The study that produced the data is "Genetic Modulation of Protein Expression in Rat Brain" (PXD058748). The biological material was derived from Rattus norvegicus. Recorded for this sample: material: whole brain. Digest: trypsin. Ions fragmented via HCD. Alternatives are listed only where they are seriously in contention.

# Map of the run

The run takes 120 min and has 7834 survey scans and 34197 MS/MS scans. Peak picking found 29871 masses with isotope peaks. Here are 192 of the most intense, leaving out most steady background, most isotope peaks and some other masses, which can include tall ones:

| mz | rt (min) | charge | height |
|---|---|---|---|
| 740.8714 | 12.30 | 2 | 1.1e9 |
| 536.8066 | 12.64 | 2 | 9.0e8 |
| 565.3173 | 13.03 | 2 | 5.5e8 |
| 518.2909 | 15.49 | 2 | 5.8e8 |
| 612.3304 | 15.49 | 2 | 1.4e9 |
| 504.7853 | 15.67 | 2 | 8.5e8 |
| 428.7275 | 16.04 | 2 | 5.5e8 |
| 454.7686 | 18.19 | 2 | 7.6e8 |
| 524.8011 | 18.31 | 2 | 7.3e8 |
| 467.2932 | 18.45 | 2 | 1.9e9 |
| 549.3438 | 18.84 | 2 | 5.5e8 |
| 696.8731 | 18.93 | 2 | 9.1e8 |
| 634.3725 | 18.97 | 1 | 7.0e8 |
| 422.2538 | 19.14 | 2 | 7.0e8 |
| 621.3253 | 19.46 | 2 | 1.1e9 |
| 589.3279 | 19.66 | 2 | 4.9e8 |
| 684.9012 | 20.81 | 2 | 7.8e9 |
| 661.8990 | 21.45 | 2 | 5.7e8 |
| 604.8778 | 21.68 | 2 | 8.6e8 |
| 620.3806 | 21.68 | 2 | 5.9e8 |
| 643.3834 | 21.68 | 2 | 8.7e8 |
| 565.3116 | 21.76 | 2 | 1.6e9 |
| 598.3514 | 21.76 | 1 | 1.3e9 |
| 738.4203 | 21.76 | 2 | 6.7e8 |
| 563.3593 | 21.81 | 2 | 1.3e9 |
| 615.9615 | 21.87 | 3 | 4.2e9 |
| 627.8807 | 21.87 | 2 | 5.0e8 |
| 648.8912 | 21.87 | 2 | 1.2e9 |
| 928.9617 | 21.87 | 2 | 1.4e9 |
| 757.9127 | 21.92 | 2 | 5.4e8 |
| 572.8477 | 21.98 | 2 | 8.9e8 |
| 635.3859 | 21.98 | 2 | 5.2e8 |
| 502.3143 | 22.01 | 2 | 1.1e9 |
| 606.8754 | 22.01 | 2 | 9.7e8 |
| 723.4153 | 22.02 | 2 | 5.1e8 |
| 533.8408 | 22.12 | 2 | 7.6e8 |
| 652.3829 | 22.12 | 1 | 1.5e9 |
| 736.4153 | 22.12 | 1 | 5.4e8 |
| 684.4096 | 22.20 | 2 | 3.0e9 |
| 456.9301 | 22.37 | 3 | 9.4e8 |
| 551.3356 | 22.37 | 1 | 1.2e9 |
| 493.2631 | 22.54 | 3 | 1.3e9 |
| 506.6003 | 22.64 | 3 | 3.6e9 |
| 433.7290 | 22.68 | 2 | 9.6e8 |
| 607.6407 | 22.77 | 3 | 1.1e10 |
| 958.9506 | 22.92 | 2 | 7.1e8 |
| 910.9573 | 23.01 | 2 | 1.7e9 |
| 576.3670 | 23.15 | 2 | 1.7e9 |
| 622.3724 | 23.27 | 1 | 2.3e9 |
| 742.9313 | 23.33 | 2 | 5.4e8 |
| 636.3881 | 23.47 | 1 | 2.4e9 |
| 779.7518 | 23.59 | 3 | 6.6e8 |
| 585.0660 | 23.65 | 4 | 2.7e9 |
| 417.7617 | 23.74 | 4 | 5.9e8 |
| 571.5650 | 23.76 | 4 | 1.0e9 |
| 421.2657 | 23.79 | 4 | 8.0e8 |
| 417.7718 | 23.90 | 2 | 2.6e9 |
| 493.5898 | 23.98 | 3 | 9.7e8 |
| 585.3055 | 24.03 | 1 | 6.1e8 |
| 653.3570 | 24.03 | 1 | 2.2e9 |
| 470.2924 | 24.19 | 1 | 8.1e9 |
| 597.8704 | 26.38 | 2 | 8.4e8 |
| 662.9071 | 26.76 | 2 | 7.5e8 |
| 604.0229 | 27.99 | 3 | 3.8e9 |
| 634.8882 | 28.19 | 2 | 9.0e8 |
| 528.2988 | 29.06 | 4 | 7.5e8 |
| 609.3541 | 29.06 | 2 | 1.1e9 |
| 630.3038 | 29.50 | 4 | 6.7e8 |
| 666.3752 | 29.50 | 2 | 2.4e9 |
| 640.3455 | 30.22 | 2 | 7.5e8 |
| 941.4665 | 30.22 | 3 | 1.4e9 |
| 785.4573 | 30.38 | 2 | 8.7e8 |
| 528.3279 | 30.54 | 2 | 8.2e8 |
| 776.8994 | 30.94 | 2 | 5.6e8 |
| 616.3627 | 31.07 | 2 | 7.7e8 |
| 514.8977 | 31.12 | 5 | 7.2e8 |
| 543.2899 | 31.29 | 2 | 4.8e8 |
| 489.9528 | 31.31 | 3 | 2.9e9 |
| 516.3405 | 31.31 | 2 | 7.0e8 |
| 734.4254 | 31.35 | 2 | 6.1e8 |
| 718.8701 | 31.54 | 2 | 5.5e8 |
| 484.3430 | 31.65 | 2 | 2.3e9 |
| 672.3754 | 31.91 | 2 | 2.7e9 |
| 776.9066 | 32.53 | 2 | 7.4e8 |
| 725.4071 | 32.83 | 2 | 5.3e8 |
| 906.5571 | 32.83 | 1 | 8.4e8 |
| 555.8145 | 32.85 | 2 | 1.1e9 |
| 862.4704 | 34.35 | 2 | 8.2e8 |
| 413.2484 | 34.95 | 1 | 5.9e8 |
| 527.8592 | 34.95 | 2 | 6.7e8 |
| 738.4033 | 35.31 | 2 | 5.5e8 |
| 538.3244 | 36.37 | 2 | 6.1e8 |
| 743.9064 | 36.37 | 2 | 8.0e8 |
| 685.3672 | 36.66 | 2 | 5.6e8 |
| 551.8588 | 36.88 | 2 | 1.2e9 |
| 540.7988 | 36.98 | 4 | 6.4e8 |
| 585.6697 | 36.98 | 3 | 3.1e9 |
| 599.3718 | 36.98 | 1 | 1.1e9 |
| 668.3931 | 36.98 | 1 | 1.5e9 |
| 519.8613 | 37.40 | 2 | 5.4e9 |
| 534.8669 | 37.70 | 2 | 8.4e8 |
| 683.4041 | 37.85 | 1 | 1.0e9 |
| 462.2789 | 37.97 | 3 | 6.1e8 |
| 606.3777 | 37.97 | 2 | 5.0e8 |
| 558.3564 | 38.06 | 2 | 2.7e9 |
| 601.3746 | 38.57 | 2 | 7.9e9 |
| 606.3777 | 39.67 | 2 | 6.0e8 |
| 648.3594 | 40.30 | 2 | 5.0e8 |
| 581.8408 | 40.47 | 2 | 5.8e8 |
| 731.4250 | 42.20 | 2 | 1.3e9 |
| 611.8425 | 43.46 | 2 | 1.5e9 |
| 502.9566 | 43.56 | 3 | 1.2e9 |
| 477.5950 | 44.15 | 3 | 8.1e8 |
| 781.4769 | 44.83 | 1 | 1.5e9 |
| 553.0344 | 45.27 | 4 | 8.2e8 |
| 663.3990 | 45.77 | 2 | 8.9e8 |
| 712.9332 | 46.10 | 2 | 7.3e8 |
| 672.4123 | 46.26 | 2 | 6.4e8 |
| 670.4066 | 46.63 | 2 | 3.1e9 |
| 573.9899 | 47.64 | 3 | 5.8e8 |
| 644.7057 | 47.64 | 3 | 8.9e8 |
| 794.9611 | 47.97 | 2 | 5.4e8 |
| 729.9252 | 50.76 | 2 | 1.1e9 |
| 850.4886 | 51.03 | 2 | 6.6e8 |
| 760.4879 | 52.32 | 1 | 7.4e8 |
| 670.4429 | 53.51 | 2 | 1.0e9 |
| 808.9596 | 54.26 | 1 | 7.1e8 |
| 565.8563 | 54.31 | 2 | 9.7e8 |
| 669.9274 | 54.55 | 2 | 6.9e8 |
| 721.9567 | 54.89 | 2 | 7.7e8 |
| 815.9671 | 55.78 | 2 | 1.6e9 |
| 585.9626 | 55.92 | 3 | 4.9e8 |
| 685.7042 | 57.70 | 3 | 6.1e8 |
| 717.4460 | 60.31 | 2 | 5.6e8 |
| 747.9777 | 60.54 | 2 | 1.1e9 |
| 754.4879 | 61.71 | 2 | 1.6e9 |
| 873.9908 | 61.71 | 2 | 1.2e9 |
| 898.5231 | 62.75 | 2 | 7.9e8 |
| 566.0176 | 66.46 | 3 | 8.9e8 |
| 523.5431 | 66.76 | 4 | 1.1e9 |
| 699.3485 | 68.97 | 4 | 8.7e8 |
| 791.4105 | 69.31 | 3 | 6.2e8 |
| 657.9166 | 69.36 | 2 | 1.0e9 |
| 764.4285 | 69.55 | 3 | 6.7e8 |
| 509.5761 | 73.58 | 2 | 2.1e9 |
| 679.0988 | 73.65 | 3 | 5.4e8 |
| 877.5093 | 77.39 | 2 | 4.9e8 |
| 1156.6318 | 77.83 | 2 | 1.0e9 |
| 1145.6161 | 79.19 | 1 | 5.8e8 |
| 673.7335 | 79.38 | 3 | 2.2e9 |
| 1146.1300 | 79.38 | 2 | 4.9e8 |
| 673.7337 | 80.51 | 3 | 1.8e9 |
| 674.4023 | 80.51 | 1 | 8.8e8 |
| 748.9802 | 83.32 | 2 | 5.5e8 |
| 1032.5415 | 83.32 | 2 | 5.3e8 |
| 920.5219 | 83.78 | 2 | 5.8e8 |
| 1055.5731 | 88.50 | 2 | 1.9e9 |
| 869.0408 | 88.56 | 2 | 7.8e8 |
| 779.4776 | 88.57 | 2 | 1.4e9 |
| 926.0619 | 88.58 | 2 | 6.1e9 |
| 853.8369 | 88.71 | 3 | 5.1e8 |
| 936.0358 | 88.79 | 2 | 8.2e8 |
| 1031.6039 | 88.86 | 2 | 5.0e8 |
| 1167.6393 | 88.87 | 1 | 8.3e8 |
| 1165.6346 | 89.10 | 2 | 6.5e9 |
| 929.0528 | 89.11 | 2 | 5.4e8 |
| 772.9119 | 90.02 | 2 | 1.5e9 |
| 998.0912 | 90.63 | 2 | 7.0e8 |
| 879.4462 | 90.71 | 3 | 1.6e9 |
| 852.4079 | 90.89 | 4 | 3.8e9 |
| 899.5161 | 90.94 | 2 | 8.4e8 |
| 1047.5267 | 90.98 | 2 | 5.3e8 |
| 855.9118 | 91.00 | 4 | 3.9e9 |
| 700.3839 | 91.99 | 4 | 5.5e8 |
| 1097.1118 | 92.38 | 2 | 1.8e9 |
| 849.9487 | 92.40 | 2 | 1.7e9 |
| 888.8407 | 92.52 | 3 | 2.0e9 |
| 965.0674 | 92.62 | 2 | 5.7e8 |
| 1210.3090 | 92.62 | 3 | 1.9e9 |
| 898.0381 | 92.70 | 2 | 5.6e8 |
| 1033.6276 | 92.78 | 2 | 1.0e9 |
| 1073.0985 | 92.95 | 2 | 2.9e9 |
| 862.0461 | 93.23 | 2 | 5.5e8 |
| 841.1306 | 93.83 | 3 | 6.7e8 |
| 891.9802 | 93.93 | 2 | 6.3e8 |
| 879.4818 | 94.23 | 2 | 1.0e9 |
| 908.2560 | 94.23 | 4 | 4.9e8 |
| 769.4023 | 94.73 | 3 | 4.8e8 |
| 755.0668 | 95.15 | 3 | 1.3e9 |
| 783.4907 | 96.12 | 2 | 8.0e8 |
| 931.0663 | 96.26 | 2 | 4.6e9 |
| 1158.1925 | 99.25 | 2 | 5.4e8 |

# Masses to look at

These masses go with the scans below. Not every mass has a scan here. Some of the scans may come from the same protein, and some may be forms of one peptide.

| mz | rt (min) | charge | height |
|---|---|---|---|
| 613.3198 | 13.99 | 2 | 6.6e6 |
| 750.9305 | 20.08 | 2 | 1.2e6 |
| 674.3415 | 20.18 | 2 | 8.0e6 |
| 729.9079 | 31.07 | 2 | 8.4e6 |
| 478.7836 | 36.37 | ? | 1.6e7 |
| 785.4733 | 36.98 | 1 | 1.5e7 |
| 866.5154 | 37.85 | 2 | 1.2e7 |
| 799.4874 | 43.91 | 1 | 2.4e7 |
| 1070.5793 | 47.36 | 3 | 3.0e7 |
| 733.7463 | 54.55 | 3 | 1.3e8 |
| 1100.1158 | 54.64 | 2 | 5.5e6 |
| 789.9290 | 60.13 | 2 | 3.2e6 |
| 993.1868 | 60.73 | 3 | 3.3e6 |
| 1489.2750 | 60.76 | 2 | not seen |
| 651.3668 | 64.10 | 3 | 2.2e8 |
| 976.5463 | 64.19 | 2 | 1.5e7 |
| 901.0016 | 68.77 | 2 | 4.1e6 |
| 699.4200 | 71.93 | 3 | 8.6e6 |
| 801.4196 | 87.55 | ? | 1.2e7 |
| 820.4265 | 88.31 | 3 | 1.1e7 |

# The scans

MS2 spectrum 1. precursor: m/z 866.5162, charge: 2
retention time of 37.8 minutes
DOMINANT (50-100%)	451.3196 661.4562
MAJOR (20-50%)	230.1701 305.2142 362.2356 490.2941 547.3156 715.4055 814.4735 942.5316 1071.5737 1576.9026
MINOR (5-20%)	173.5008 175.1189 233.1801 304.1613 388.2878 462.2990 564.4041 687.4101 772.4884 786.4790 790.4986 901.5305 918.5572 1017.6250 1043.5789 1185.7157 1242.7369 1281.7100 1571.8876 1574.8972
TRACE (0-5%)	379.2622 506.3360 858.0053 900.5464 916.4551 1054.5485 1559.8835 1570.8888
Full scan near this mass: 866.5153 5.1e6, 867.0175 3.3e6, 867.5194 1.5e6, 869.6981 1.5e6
Assignments: 305.2142 (cleaved tag), 362.2356 (b1), 451.3196 (y1), 462.2990 (a2), 490.2941 (b2), 547.3156 (b3), 564.4041 (y2), 661.4562 (y3), 687.4101 (a5), 715.4055 (b5), 772.4884 (y4-H2O), 786.4790 (a6), 790.4986 (y4), 814.4735 (b6), 858.0053 (p-NH3²⁺), 900.5464 (y5-H2O), 901.5305 (y5-NH3), 918.5572 (y5), 942.5316 (b7), 1017.6250 (y6), 1043.5789 (a8), 1054.5485 (b8-NH3), 1071.5737 (b8), 1185.7157 (y8), 1242.7369 (y9), 1281.7100 (b10)
Best hit: [TMTpro]-GQGPAVQEPLK[TMTpro] (near certain)
Protein: Microtubule-associated protein 6 (Map6, Q63560)

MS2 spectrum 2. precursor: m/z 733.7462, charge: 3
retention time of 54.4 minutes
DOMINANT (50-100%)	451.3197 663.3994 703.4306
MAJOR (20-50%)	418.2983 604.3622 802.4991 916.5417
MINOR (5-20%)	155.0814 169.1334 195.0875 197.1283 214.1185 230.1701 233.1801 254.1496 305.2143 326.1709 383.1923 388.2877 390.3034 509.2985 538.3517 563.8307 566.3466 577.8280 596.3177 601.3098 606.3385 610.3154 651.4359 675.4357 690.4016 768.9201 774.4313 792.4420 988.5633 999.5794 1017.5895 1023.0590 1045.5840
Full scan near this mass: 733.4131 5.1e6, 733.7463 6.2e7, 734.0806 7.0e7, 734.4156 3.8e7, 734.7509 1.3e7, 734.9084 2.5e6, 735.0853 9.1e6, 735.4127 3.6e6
Assignments: 155.0814 (internal GP), 169.1334 (internal PV-CO), 195.0875 (internal HG), 197.1283 (internal PV), 214.1185 (internal VN), 254.1496 (internal GPV), 305.2143 (cleaved tag), 326.1709 (internal PVE), 383.1923 (internal GPVE), 390.3034 (a1), 418.2983 (b1), 451.3197 (y1), 566.3466 (y2), 577.8280 (b8²⁺), 604.3622 (b3), 606.3385 (b9²⁺), 663.3994 (y3), 675.4357 (a4), 703.4306 (b4), 768.9201 (b12²⁺), 774.4313 (y4-H2O), 792.4420 (y4), 802.4991 (b5), 916.5417 (b6), 988.5633 (y6), 999.5794 (b7-H2O), 1017.5895 (b7), 1045.5840 (y7)
Best hit: [TMTpro]-LGEVVNTHGPVEPDK[TMTpro] (near certain)
Protein: Glycylpeptide N-tetradecanoyltransferase 1 (Nmt1, Q8K1Q0)

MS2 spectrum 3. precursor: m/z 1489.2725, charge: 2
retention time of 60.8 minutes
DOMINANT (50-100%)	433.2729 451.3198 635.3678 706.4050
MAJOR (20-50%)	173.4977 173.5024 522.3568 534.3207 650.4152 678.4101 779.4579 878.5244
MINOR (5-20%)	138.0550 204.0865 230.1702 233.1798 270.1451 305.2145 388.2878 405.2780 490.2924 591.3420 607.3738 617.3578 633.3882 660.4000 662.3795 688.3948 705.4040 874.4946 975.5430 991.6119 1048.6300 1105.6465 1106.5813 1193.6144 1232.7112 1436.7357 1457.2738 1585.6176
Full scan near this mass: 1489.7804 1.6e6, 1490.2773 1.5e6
Assignments: 270.1451 (internal TAP), 305.2145 (cleaved tag), 405.2780 (a1), 433.2729 (b1), 451.3198 (y1), 522.3568 (y2), 534.3207 (b2), 607.3738 (a3), 617.3578 (b3-H2O), 633.3882 (y3-NH3), 635.3678 (b3), 650.4152 (y3), 678.4101 (a4), 688.3948 (b4-H2O), 706.4050 (b4), 779.4579 (y4), 874.4946 (b6), 878.5244 (y5), 975.5430 (b7), 991.6119 (y6), 1048.6300 (y7), 1106.5813 (b8), 1193.6144 (b9), 1232.7112 (y9-CH4SO), 1436.7357 (b12), 1457.2738 (p-CH4SO²⁺)
Best hit: [TMTpro]-QTTAPATMSTAASGTTM[Oxidation]GLVEQAK[TMTpro] (near certain)
Protein: Calcium/calmodulin-dependent protein kinase type II subunit beta (Camk2b, P08413)

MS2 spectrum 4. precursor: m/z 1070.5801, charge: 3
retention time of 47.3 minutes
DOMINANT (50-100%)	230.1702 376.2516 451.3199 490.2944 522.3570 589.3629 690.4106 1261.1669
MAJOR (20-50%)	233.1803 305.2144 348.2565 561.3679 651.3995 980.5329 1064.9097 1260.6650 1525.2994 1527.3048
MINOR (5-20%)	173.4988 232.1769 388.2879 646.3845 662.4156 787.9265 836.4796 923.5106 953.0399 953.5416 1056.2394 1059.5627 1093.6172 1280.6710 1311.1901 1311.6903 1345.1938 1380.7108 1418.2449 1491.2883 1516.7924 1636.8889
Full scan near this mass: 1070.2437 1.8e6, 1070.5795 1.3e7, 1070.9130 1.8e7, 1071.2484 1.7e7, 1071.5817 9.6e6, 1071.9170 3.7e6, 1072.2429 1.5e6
Assignments: 305.2144 (cleaved tag), 348.2565 (a1), 376.2516 (b1), 451.3199 (y1), 490.2944 (b2), 522.3570 (y2), 561.3679 (a3), 589.3629 (b3), 651.3995 (y3), 662.4156 (a4), 690.4106 (b4), 787.9265 (b12²⁺), 836.4796 (y5), 923.5106 (y6), 953.0399 (y16²⁺), 953.5416 (y16²⁺+i), 980.5329 (y7), 1064.9097 (p-NH3³⁺), 1093.6172 (y8), 1260.6650 (y22²⁺), 1261.1669 (y22²⁺+i), 1311.1901 (y23²⁺), 1311.6903 (y23²⁺+i)
Best hit: [TMTpro]-ANVTPQSSSELRPTTTAALGSGQEAK[TMTpro] (near certain)
Protein: 1-phosphatidylinositol 4,5-bisphosphate phosphodiesterase beta-4 (Plcb4, Q9QW07)

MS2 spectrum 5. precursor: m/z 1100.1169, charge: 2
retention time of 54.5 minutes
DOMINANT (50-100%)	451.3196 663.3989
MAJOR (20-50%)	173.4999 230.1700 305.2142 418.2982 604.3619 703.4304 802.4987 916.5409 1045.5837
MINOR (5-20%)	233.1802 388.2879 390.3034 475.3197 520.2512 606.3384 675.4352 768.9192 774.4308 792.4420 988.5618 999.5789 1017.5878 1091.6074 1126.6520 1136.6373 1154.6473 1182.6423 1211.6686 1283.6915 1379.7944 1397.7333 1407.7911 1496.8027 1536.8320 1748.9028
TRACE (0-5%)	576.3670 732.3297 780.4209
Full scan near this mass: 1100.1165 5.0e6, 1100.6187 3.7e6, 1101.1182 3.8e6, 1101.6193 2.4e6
The same neutral mass as scan 2, in a different charge state and at about the same time. Shared peaks include scan 2's b7, b9²⁺, b12²⁺, y1, y3, y4, y6 and y7.
Assignments: 305.2142 (cleaved tag), 390.3034 (a1), 418.2982 (b1), 451.3196 (y1), 475.3197 (b2), 576.3670 (a3), 604.3619 (b3), 606.3384 (b9²⁺), 663.3989 (y3), 675.4352 (a4), 703.4304 (b4), 768.9192 (b12²⁺), 774.4308 (y4-H2O), 792.4420 (y4), 802.4987 (b5), 916.5409 (b6), 988.5618 (y6), 999.5789 (b7-H2O), 1017.5878 (b7), 1045.5837 (y7), 1091.6074 (p-NH3²⁺), 1126.6520 (a8), 1136.6373 (b8-H2O), 1154.6473 (b8), 1182.6423 (y8), 1211.6686 (b9), 1283.6915 (y9), 1379.7944 (a11), 1397.7333 (y10), 1407.7911 (b11), 1496.8027 (y11), 1536.8320 (b12), 1748.9028 (b14)
Best hit: [TMTpro]-LGEVVNTHGPVEPDK[TMTpro] (near certain)
Protein: Glycylpeptide N-tetradecanoyltransferase 1 (Nmt1, Q8K1Q0)

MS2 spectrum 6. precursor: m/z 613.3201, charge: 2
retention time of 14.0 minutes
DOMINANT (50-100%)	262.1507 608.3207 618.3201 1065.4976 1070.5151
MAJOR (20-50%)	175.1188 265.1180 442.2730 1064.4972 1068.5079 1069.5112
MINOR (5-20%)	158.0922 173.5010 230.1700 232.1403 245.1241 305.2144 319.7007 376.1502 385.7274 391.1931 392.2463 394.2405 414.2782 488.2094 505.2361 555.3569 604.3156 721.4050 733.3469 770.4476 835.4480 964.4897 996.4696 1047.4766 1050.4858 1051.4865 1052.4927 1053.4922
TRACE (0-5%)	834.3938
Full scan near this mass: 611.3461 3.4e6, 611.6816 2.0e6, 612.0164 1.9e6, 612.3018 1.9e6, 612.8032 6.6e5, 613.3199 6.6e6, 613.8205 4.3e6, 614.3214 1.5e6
Assignments: 158.0922 (y1-NH3), 175.1188 (y1), 245.1241 (y2-NH3), 262.1507 (y2), 305.2144 (cleaved tag), 391.1931 (y3), 392.2463 (b1), 488.2094 (y4-NH3), 505.2361 (y4), 604.3156 (p-H2O²⁺), 608.3207 (b3), 618.3201 (y5), 721.4050 (b4), 733.3469 (y6), 834.3938 (y7), 835.4480 (b5), 964.4897 (b6)
Best hit: [TMTpro]-STDLNESR (near certain)
Protein: Patatin-like phospholipase domain containing 6 (Pnpla6, M0R715)

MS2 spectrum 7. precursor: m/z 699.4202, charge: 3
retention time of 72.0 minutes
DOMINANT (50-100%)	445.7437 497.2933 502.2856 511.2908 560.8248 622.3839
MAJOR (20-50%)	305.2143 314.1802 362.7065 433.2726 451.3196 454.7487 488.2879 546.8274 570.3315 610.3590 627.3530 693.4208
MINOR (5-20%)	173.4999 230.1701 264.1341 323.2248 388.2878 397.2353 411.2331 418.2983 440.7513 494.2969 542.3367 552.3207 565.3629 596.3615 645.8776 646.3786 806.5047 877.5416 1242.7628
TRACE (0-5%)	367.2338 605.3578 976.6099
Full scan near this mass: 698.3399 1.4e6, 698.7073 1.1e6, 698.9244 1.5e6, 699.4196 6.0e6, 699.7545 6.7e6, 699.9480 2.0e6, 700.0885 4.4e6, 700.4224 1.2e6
Assignments: 305.2143 (cleaved tag), 314.1802 (b3²⁺), 362.7065 (b4²⁺), 411.2331 (b5²⁺), 433.2726 (b1), 445.7437 (b6-H2O²⁺), 451.3196 (y1), 454.7487 (b6²⁺), 494.2969 (internal PPSIV), 502.2856 (b7-H2O²⁺), 511.2908 (b7²⁺), 542.3367 (a2), 552.3207 (b2-H2O), 560.8248 (b8²⁺), 565.3629 (y2), 570.3315 (b2), 605.3578 (y3-NH3), 610.3590 (b9²⁺), 622.3839 (y3), 627.3530 (b3), 645.8776 (b10²⁺), 646.3786 (b10²⁺+i), 693.4208 (y4), 806.5047 (y5), 877.5416 (y6), 976.6099 (y7)
Best hit: [TMTpro]-QHGPPSIVVAIAGNK[TMTpro] (near certain)
Protein: RAB22A, member RAS oncogene family (Predicted), isoform CRA_b (Rab22a, A0A9K3Y893)

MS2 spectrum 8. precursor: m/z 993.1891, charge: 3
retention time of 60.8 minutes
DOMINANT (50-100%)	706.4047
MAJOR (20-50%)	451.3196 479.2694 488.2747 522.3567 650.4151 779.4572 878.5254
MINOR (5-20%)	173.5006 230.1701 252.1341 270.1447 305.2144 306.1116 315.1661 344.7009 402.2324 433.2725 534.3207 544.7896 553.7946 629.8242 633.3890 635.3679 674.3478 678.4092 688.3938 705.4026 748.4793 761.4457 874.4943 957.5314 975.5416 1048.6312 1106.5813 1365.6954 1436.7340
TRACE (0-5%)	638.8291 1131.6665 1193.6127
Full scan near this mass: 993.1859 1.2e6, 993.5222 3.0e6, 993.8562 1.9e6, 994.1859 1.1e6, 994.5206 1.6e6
Same neutral mass as scan 3, at another charge and at about the same time. The peaks in common include scan 3's b9, b12, y1, y2, y3, y4, y5 and y7.
Assignments: 252.1341 (internal TAP-H2O), 270.1447 (internal TAP), 305.2144 (cleaved tag), 306.1116 (internal TM[Oxidation]G), 433.2725 (b1), 451.3196 (y1), 522.3567 (y2), 534.3207 (b2), 633.3890 (y3-NH3), 635.3679 (b3), 650.4151 (y3), 678.4092 (a4), 688.3938 (b4-H2O), 706.4047 (b4), 761.4457 (y4-H2O), 779.4572 (y4), 874.4943 (b6), 878.5254 (y5), 957.5314 (b7-H2O), 975.5416 (b7), 1048.6312 (y7), 1106.5813 (b8), 1131.6665 (y8-CH4SO), 1193.6127 (b9), 1365.6954 (b11), 1436.7340 (b12)
Best hit: [TMTpro]-QTTAPATMSTAASGTTM[Oxidation]GLVEQAK[TMTpro] (near certain)
Protein: Calcium/calmodulin-dependent protein kinase type II subunit beta (Camk2b, P08413)

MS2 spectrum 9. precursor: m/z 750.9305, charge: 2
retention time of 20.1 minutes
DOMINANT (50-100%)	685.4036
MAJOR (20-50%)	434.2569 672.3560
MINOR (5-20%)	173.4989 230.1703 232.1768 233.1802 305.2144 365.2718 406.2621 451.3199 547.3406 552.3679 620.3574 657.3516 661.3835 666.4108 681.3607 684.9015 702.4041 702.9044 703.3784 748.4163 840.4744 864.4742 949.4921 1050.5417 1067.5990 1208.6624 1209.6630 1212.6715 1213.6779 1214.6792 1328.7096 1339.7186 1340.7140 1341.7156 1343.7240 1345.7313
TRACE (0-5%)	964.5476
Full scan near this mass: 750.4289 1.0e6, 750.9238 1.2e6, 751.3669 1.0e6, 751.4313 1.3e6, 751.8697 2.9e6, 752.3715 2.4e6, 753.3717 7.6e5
Assignments: 305.2144 (cleaved tag), 406.2621 (a1), 434.2569 (b1), 451.3199 (y1), 547.3406 (b2), 552.3679 (y2), 661.3835 (b3), 666.4108 (y3), 748.4163 (b4), 840.4744 (y5), 949.4921 (b6), 1050.5417 (b7), 1067.5990 (y7)
Best hit: [TMTpro]-ELNSSNTK[TMTpro] (near certain)
Protein: 1-phosphatidylinositol 4,5-bisphosphate phosphodiesterase beta-4 (Plcb4, Q9QW07)

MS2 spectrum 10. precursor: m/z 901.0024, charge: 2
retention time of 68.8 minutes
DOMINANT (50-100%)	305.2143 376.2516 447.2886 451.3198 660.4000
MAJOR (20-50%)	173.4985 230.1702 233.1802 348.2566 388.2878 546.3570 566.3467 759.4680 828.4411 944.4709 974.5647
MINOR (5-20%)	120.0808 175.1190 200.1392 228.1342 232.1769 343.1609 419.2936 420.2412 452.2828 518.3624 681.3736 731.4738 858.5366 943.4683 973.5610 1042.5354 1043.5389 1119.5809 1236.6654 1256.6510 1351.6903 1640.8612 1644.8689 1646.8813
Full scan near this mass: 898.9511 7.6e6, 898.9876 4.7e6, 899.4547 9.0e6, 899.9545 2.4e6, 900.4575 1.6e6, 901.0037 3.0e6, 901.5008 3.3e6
Assignments: 120.0808 (Imm-F), 305.2143 (cleaved tag), 348.2566 (a1), 376.2516 (b1), 419.2936 (a2), 447.2886 (b2), 451.3198 (y1), 518.3624 (a3), 546.3570 (b3), 566.3467 (y2), 660.4000 (b4), 681.3736 (y3), 731.4738 (a5), 759.4680 (b5), 828.4411 (y4), 858.5366 (b6), 943.4683 (y5), 973.5610 (b7), 1042.5354 (y6)
Best hit: [TMTpro]-AAVNVVDFDDK[TMTpro] (near certain)
Protein: Beta-transducin repeat containing E3 ubiquitin protein ligase (Btrc, A0A8I6G2R1)

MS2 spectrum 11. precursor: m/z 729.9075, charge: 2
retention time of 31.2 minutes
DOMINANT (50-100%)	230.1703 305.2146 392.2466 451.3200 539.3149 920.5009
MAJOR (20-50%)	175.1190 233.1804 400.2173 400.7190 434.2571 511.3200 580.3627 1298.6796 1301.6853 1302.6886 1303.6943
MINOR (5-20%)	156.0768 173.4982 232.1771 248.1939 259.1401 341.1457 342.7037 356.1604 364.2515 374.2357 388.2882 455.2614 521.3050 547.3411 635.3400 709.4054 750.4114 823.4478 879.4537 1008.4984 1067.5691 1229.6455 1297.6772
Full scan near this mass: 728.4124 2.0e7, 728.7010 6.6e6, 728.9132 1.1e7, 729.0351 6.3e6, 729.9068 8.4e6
Assignments: 305.2146 (cleaved tag), 341.1457 (internal PNE), 364.2515 (a1), 392.2466 (b1), 451.3200 (y1), 511.3200 (a2), 521.3050 (b2-H2O), 539.3149 (b2), 580.3627 (y2), 709.4054 (y3), 750.4114 (b4), 823.4478 (y4), 879.4537 (b5), 920.5009 (y5), 1008.4984 (b6), 1067.5691 (y6)
Best hit: [TMTpro]-SFPNEEK[TMTpro] (near certain)
Protein: Disintegrin and metalloproteinase domain-containing protein 17 (Adam17, Q9Z1K9)

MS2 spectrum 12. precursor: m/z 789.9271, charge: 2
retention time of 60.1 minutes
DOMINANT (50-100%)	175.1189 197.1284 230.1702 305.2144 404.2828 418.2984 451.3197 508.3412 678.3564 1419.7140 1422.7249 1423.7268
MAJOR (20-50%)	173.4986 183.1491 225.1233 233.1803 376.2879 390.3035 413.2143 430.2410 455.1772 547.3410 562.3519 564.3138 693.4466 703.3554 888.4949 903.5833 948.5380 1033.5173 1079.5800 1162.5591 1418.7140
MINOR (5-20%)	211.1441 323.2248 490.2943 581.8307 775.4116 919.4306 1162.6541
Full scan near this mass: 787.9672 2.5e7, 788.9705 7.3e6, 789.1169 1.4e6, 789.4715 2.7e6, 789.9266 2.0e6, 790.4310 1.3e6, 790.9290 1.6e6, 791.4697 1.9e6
Assignments: 175.1189 (y1), 305.2144 (cleaved tag), 390.3035 (a1), 413.2143 (y4-NH3), 418.2984 (b1), 430.2410 (y4), 547.3410 (b2), 703.3554 (y7), 919.4306 (y9)
Best hit: [TMTpro]-LEISEAMAPGTR (near certain)
Protein: Protocadherin gamma-C3 (Pcdhgc3, I6LBX8)

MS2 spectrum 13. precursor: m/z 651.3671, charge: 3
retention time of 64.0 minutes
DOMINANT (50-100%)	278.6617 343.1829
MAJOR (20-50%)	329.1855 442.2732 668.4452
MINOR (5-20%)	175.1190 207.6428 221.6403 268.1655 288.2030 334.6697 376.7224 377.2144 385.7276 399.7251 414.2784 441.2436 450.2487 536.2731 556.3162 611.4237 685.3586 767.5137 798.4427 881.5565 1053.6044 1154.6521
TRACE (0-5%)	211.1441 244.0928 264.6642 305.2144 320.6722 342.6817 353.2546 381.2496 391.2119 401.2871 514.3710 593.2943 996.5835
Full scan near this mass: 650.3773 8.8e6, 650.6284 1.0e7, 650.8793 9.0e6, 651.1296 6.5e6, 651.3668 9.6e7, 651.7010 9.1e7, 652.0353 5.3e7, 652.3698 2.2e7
Assignments: 175.1190 (y1), 211.1441 (internal PL), 221.6403 (b1²⁺), 244.0928 (internal NE), 268.1655 (internal GPL), 278.6617 (b2²⁺), 288.2030 (y2), 305.2144 (cleaved tag), 334.6697 (b3-NH3²⁺), 343.1829 (b3²⁺), 381.2496 (internal GPLI), 391.2119 (b4-NH3²⁺), 399.7251 (b4²⁺), 401.2871 (y3), 414.2784 (a1), 441.2436 (b5-H2O²⁺), 442.2732 (b1), 450.2487 (b5²⁺), 514.3710 (y4), 536.2731 (b7²⁺), 556.3162 (b2), 593.2943 (b8²⁺), 611.4237 (y5), 668.4452 (y6), 685.3586 (b3), 767.5137 (y7), 798.4427 (b4), 881.5565 (y8), 996.5835 (y9), 1053.6044 (y10), 1154.6521 (y11)
Best hit: [TMTpro]-HNELTGDNVGPLILR (near certain)
Protein: CDGSH iron-sulfur domain-containing protein 2 (Cisd2, A0ABK0LB68)

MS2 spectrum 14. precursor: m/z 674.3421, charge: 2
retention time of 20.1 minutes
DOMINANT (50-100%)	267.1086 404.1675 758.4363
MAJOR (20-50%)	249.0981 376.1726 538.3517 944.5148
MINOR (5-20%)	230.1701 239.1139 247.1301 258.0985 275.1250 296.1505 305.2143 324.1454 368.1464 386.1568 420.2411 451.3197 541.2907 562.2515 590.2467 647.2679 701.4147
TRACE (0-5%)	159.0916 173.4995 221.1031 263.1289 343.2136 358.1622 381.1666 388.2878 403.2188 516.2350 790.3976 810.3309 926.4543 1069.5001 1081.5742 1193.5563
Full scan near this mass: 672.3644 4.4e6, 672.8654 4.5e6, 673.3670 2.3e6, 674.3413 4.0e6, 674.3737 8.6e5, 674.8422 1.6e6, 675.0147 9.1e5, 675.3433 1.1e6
Assignments: 159.0916 (Imm-W), 239.1139 (a2), 247.1301 (internal HH-CO), 249.0981 (b2-H2O), 267.1086 (b2), 275.1250 (internal HH), 296.1505 (internal HW-CO), 305.2143 (cleaved tag), 324.1454 (internal HW), 376.1726 (a3), 381.1666 (internal HWG), 386.1568 (b3-H2O), 404.1675 (b3), 451.3197 (y1), 538.3517 (y2), 541.2907 (y6²⁺), 562.2515 (a4), 590.2467 (b4), 647.2679 (b5), 701.4147 (y3), 758.4363 (y4), 810.3309 (b6), 944.5148 (y5), 1081.5742 (y6)
Best hit: [Acetyl]-SHHWGYSK[TMTpro] (near certain)
Protein: Carbonic anhydrase 2 (Ca2, P27139)

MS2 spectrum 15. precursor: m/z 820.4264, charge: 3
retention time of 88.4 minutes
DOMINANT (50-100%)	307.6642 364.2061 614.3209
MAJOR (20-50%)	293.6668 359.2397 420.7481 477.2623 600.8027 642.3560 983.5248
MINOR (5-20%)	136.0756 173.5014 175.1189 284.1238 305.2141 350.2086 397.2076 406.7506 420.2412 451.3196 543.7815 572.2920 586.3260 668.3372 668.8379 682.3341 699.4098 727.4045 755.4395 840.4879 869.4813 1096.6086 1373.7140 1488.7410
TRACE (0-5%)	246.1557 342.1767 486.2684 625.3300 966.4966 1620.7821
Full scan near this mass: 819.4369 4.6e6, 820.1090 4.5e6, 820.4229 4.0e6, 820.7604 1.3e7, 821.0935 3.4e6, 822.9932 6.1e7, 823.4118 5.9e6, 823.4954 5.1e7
Assignments: 136.0756 (Imm-Y), 175.1189 (y1), 246.1557 (y2), 284.1238 (internal PAD), 305.2141 (cleaved tag), 307.6642 (b3²⁺), 342.1767 (internal INN), 359.2397 (y3), 364.2061 (b4²⁺), 397.2076 (internal LPAD), 420.2412 (b1), 420.7481 (b5²⁺), 477.2623 (b2), 486.2684 (b6²⁺), 543.7815 (b7²⁺), 572.2920 (b8²⁺), 586.3260 (a3), 600.8027 (b9²⁺), 614.3209 (b3), 625.3300 (y6-NH3), 642.3560 (y6), 682.3341 (b10²⁺), 699.4098 (a4), 727.4045 (b4), 755.4395 (y7), 840.4879 (b5), 869.4813 (y8), 966.4966 (y9-NH3), 983.5248 (y9), 1096.6086 (y10), 1373.7140 (y13), 1488.7410 (y14)
Best hit: [TMTpro]-DGHLLMDGGYINNLPADIAR (near certain)
Protein: Patatin-like phospholipase domain containing 6 (Pnpla6, M0R715)

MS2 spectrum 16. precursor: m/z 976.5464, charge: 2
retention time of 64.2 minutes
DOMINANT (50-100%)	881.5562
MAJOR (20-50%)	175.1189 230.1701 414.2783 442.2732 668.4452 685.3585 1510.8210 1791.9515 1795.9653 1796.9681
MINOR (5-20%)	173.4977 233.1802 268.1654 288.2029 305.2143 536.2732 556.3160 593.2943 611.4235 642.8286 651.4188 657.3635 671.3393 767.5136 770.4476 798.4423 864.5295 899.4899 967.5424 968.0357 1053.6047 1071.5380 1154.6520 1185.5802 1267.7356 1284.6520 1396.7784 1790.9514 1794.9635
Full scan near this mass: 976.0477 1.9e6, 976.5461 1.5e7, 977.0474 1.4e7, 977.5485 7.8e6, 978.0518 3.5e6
The same neutral mass as scan 13, at another charge and at about the same time. Shared peaks include scan 13's y1, y2, y5, y6, y7, y8, y10 and y11.
Assignments: 175.1189 (y1), 268.1654 (internal GPL), 288.2029 (y2), 305.2143 (cleaved tag), 414.2783 (a1), 442.2732 (b1), 536.2732 (b7²⁺), 556.3160 (b2), 593.2943 (b8²⁺), 611.4235 (y5), 642.8286 (b9²⁺), 651.4188 (y6-NH3), 657.3635 (a3), 668.4452 (y6), 671.3393 (b10²⁺), 685.3585 (b3), 767.5136 (y7), 770.4476 (a4), 798.4423 (b4), 864.5295 (y8-NH3), 881.5562 (y8), 899.4899 (b5), 967.5424 (p-H2O²⁺), 968.0357 (p-NH3²⁺), 1053.6047 (y10), 1071.5380 (b7), 1154.6520 (y11), 1185.5802 (b8), 1267.7356 (y12), 1284.6520 (b9), 1396.7784 (y13), 1510.8210 (y14)
Best hit: [TMTpro]-HNELTGDNVGPLILR (near certain)
Protein: CDGSH iron-sulfur domain-containing protein 2 (Cisd2, A0ABK0LB68)

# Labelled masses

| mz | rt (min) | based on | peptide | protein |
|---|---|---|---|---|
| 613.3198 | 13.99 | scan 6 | [TMTpro]-STDLNESR | Pnpla6 |
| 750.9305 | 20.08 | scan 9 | [TMTpro]-ELNSSNTK[TMTpro] | Plcb4 |
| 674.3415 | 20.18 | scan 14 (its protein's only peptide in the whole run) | [Acetyl]-SHHWGYSK[TMTpro] | Ca2 (rests on one peptide) |
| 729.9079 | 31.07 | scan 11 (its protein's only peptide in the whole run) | [TMTpro]-SFPNEEK[TMTpro] | Adam17 (rests on one peptide) |
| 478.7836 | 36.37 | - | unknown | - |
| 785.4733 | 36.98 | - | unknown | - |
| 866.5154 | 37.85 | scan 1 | [TMTpro]-GQGPAVQEPLK[TMTpro] | Map6 |
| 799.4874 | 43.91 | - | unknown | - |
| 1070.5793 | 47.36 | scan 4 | [TMTpro]-ANVTPQSSSELRPTTTAALGSGQEAK[TMTpro] | Plcb4 |
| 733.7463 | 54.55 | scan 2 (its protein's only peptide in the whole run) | [TMTpro]-LGEVVNTHGPVEPDK[TMTpro] | Nmt1 (rests on one peptide) |
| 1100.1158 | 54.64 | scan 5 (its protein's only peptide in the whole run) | [TMTpro]-LGEVVNTHGPVEPDK[TMTpro] | Nmt1 (rests on one peptide) |
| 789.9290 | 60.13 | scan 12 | [TMTpro]-LEISEAMAPGTR | Pcdhgc3 |
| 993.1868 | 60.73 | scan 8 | [TMTpro]-QTTAPATMSTAASGTTM[Oxidation]GLVEQAK[TMTpro] | Camk2b |
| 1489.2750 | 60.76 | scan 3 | [TMTpro]-QTTAPATMSTAASGTTM[Oxidation]GLVEQAK[TMTpro] | Camk2b |
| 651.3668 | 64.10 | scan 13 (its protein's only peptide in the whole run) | [TMTpro]-HNELTGDNVGPLILR | Cisd2 (rests on one peptide) |
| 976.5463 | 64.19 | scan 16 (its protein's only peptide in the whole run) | [TMTpro]-HNELTGDNVGPLILR | Cisd2 (rests on one peptide) |
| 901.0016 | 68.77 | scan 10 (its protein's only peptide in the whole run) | [TMTpro]-AAVNVVDFDDK[TMTpro] | Btrc (rests on one peptide) |
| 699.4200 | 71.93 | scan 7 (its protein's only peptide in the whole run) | [TMTpro]-QHGPPSIVVAIAGNK[TMTpro] | Rab22a (rests on one peptide) |
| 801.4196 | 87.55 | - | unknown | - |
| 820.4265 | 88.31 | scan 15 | [TMTpro]-DGHLLMDGGYINNLPADIAR | Pnpla6 |

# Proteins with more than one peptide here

- Scans 4 and 9: 2 peptides of 1-phosphatidylinositol 4,5-bisphosphate phosphodiesterase beta-4 (Plcb4, Q9QW07). These scans cover residues 883-908 and 1109-1116 of its 1175 residues.
- Scans 6 and 15: 2 peptides of Patatin-like phospholipase domain containing 6 (Pnpla6, M0R715). These scans cover residues 1113-1132 and 1257-1264 of its 1356 residues.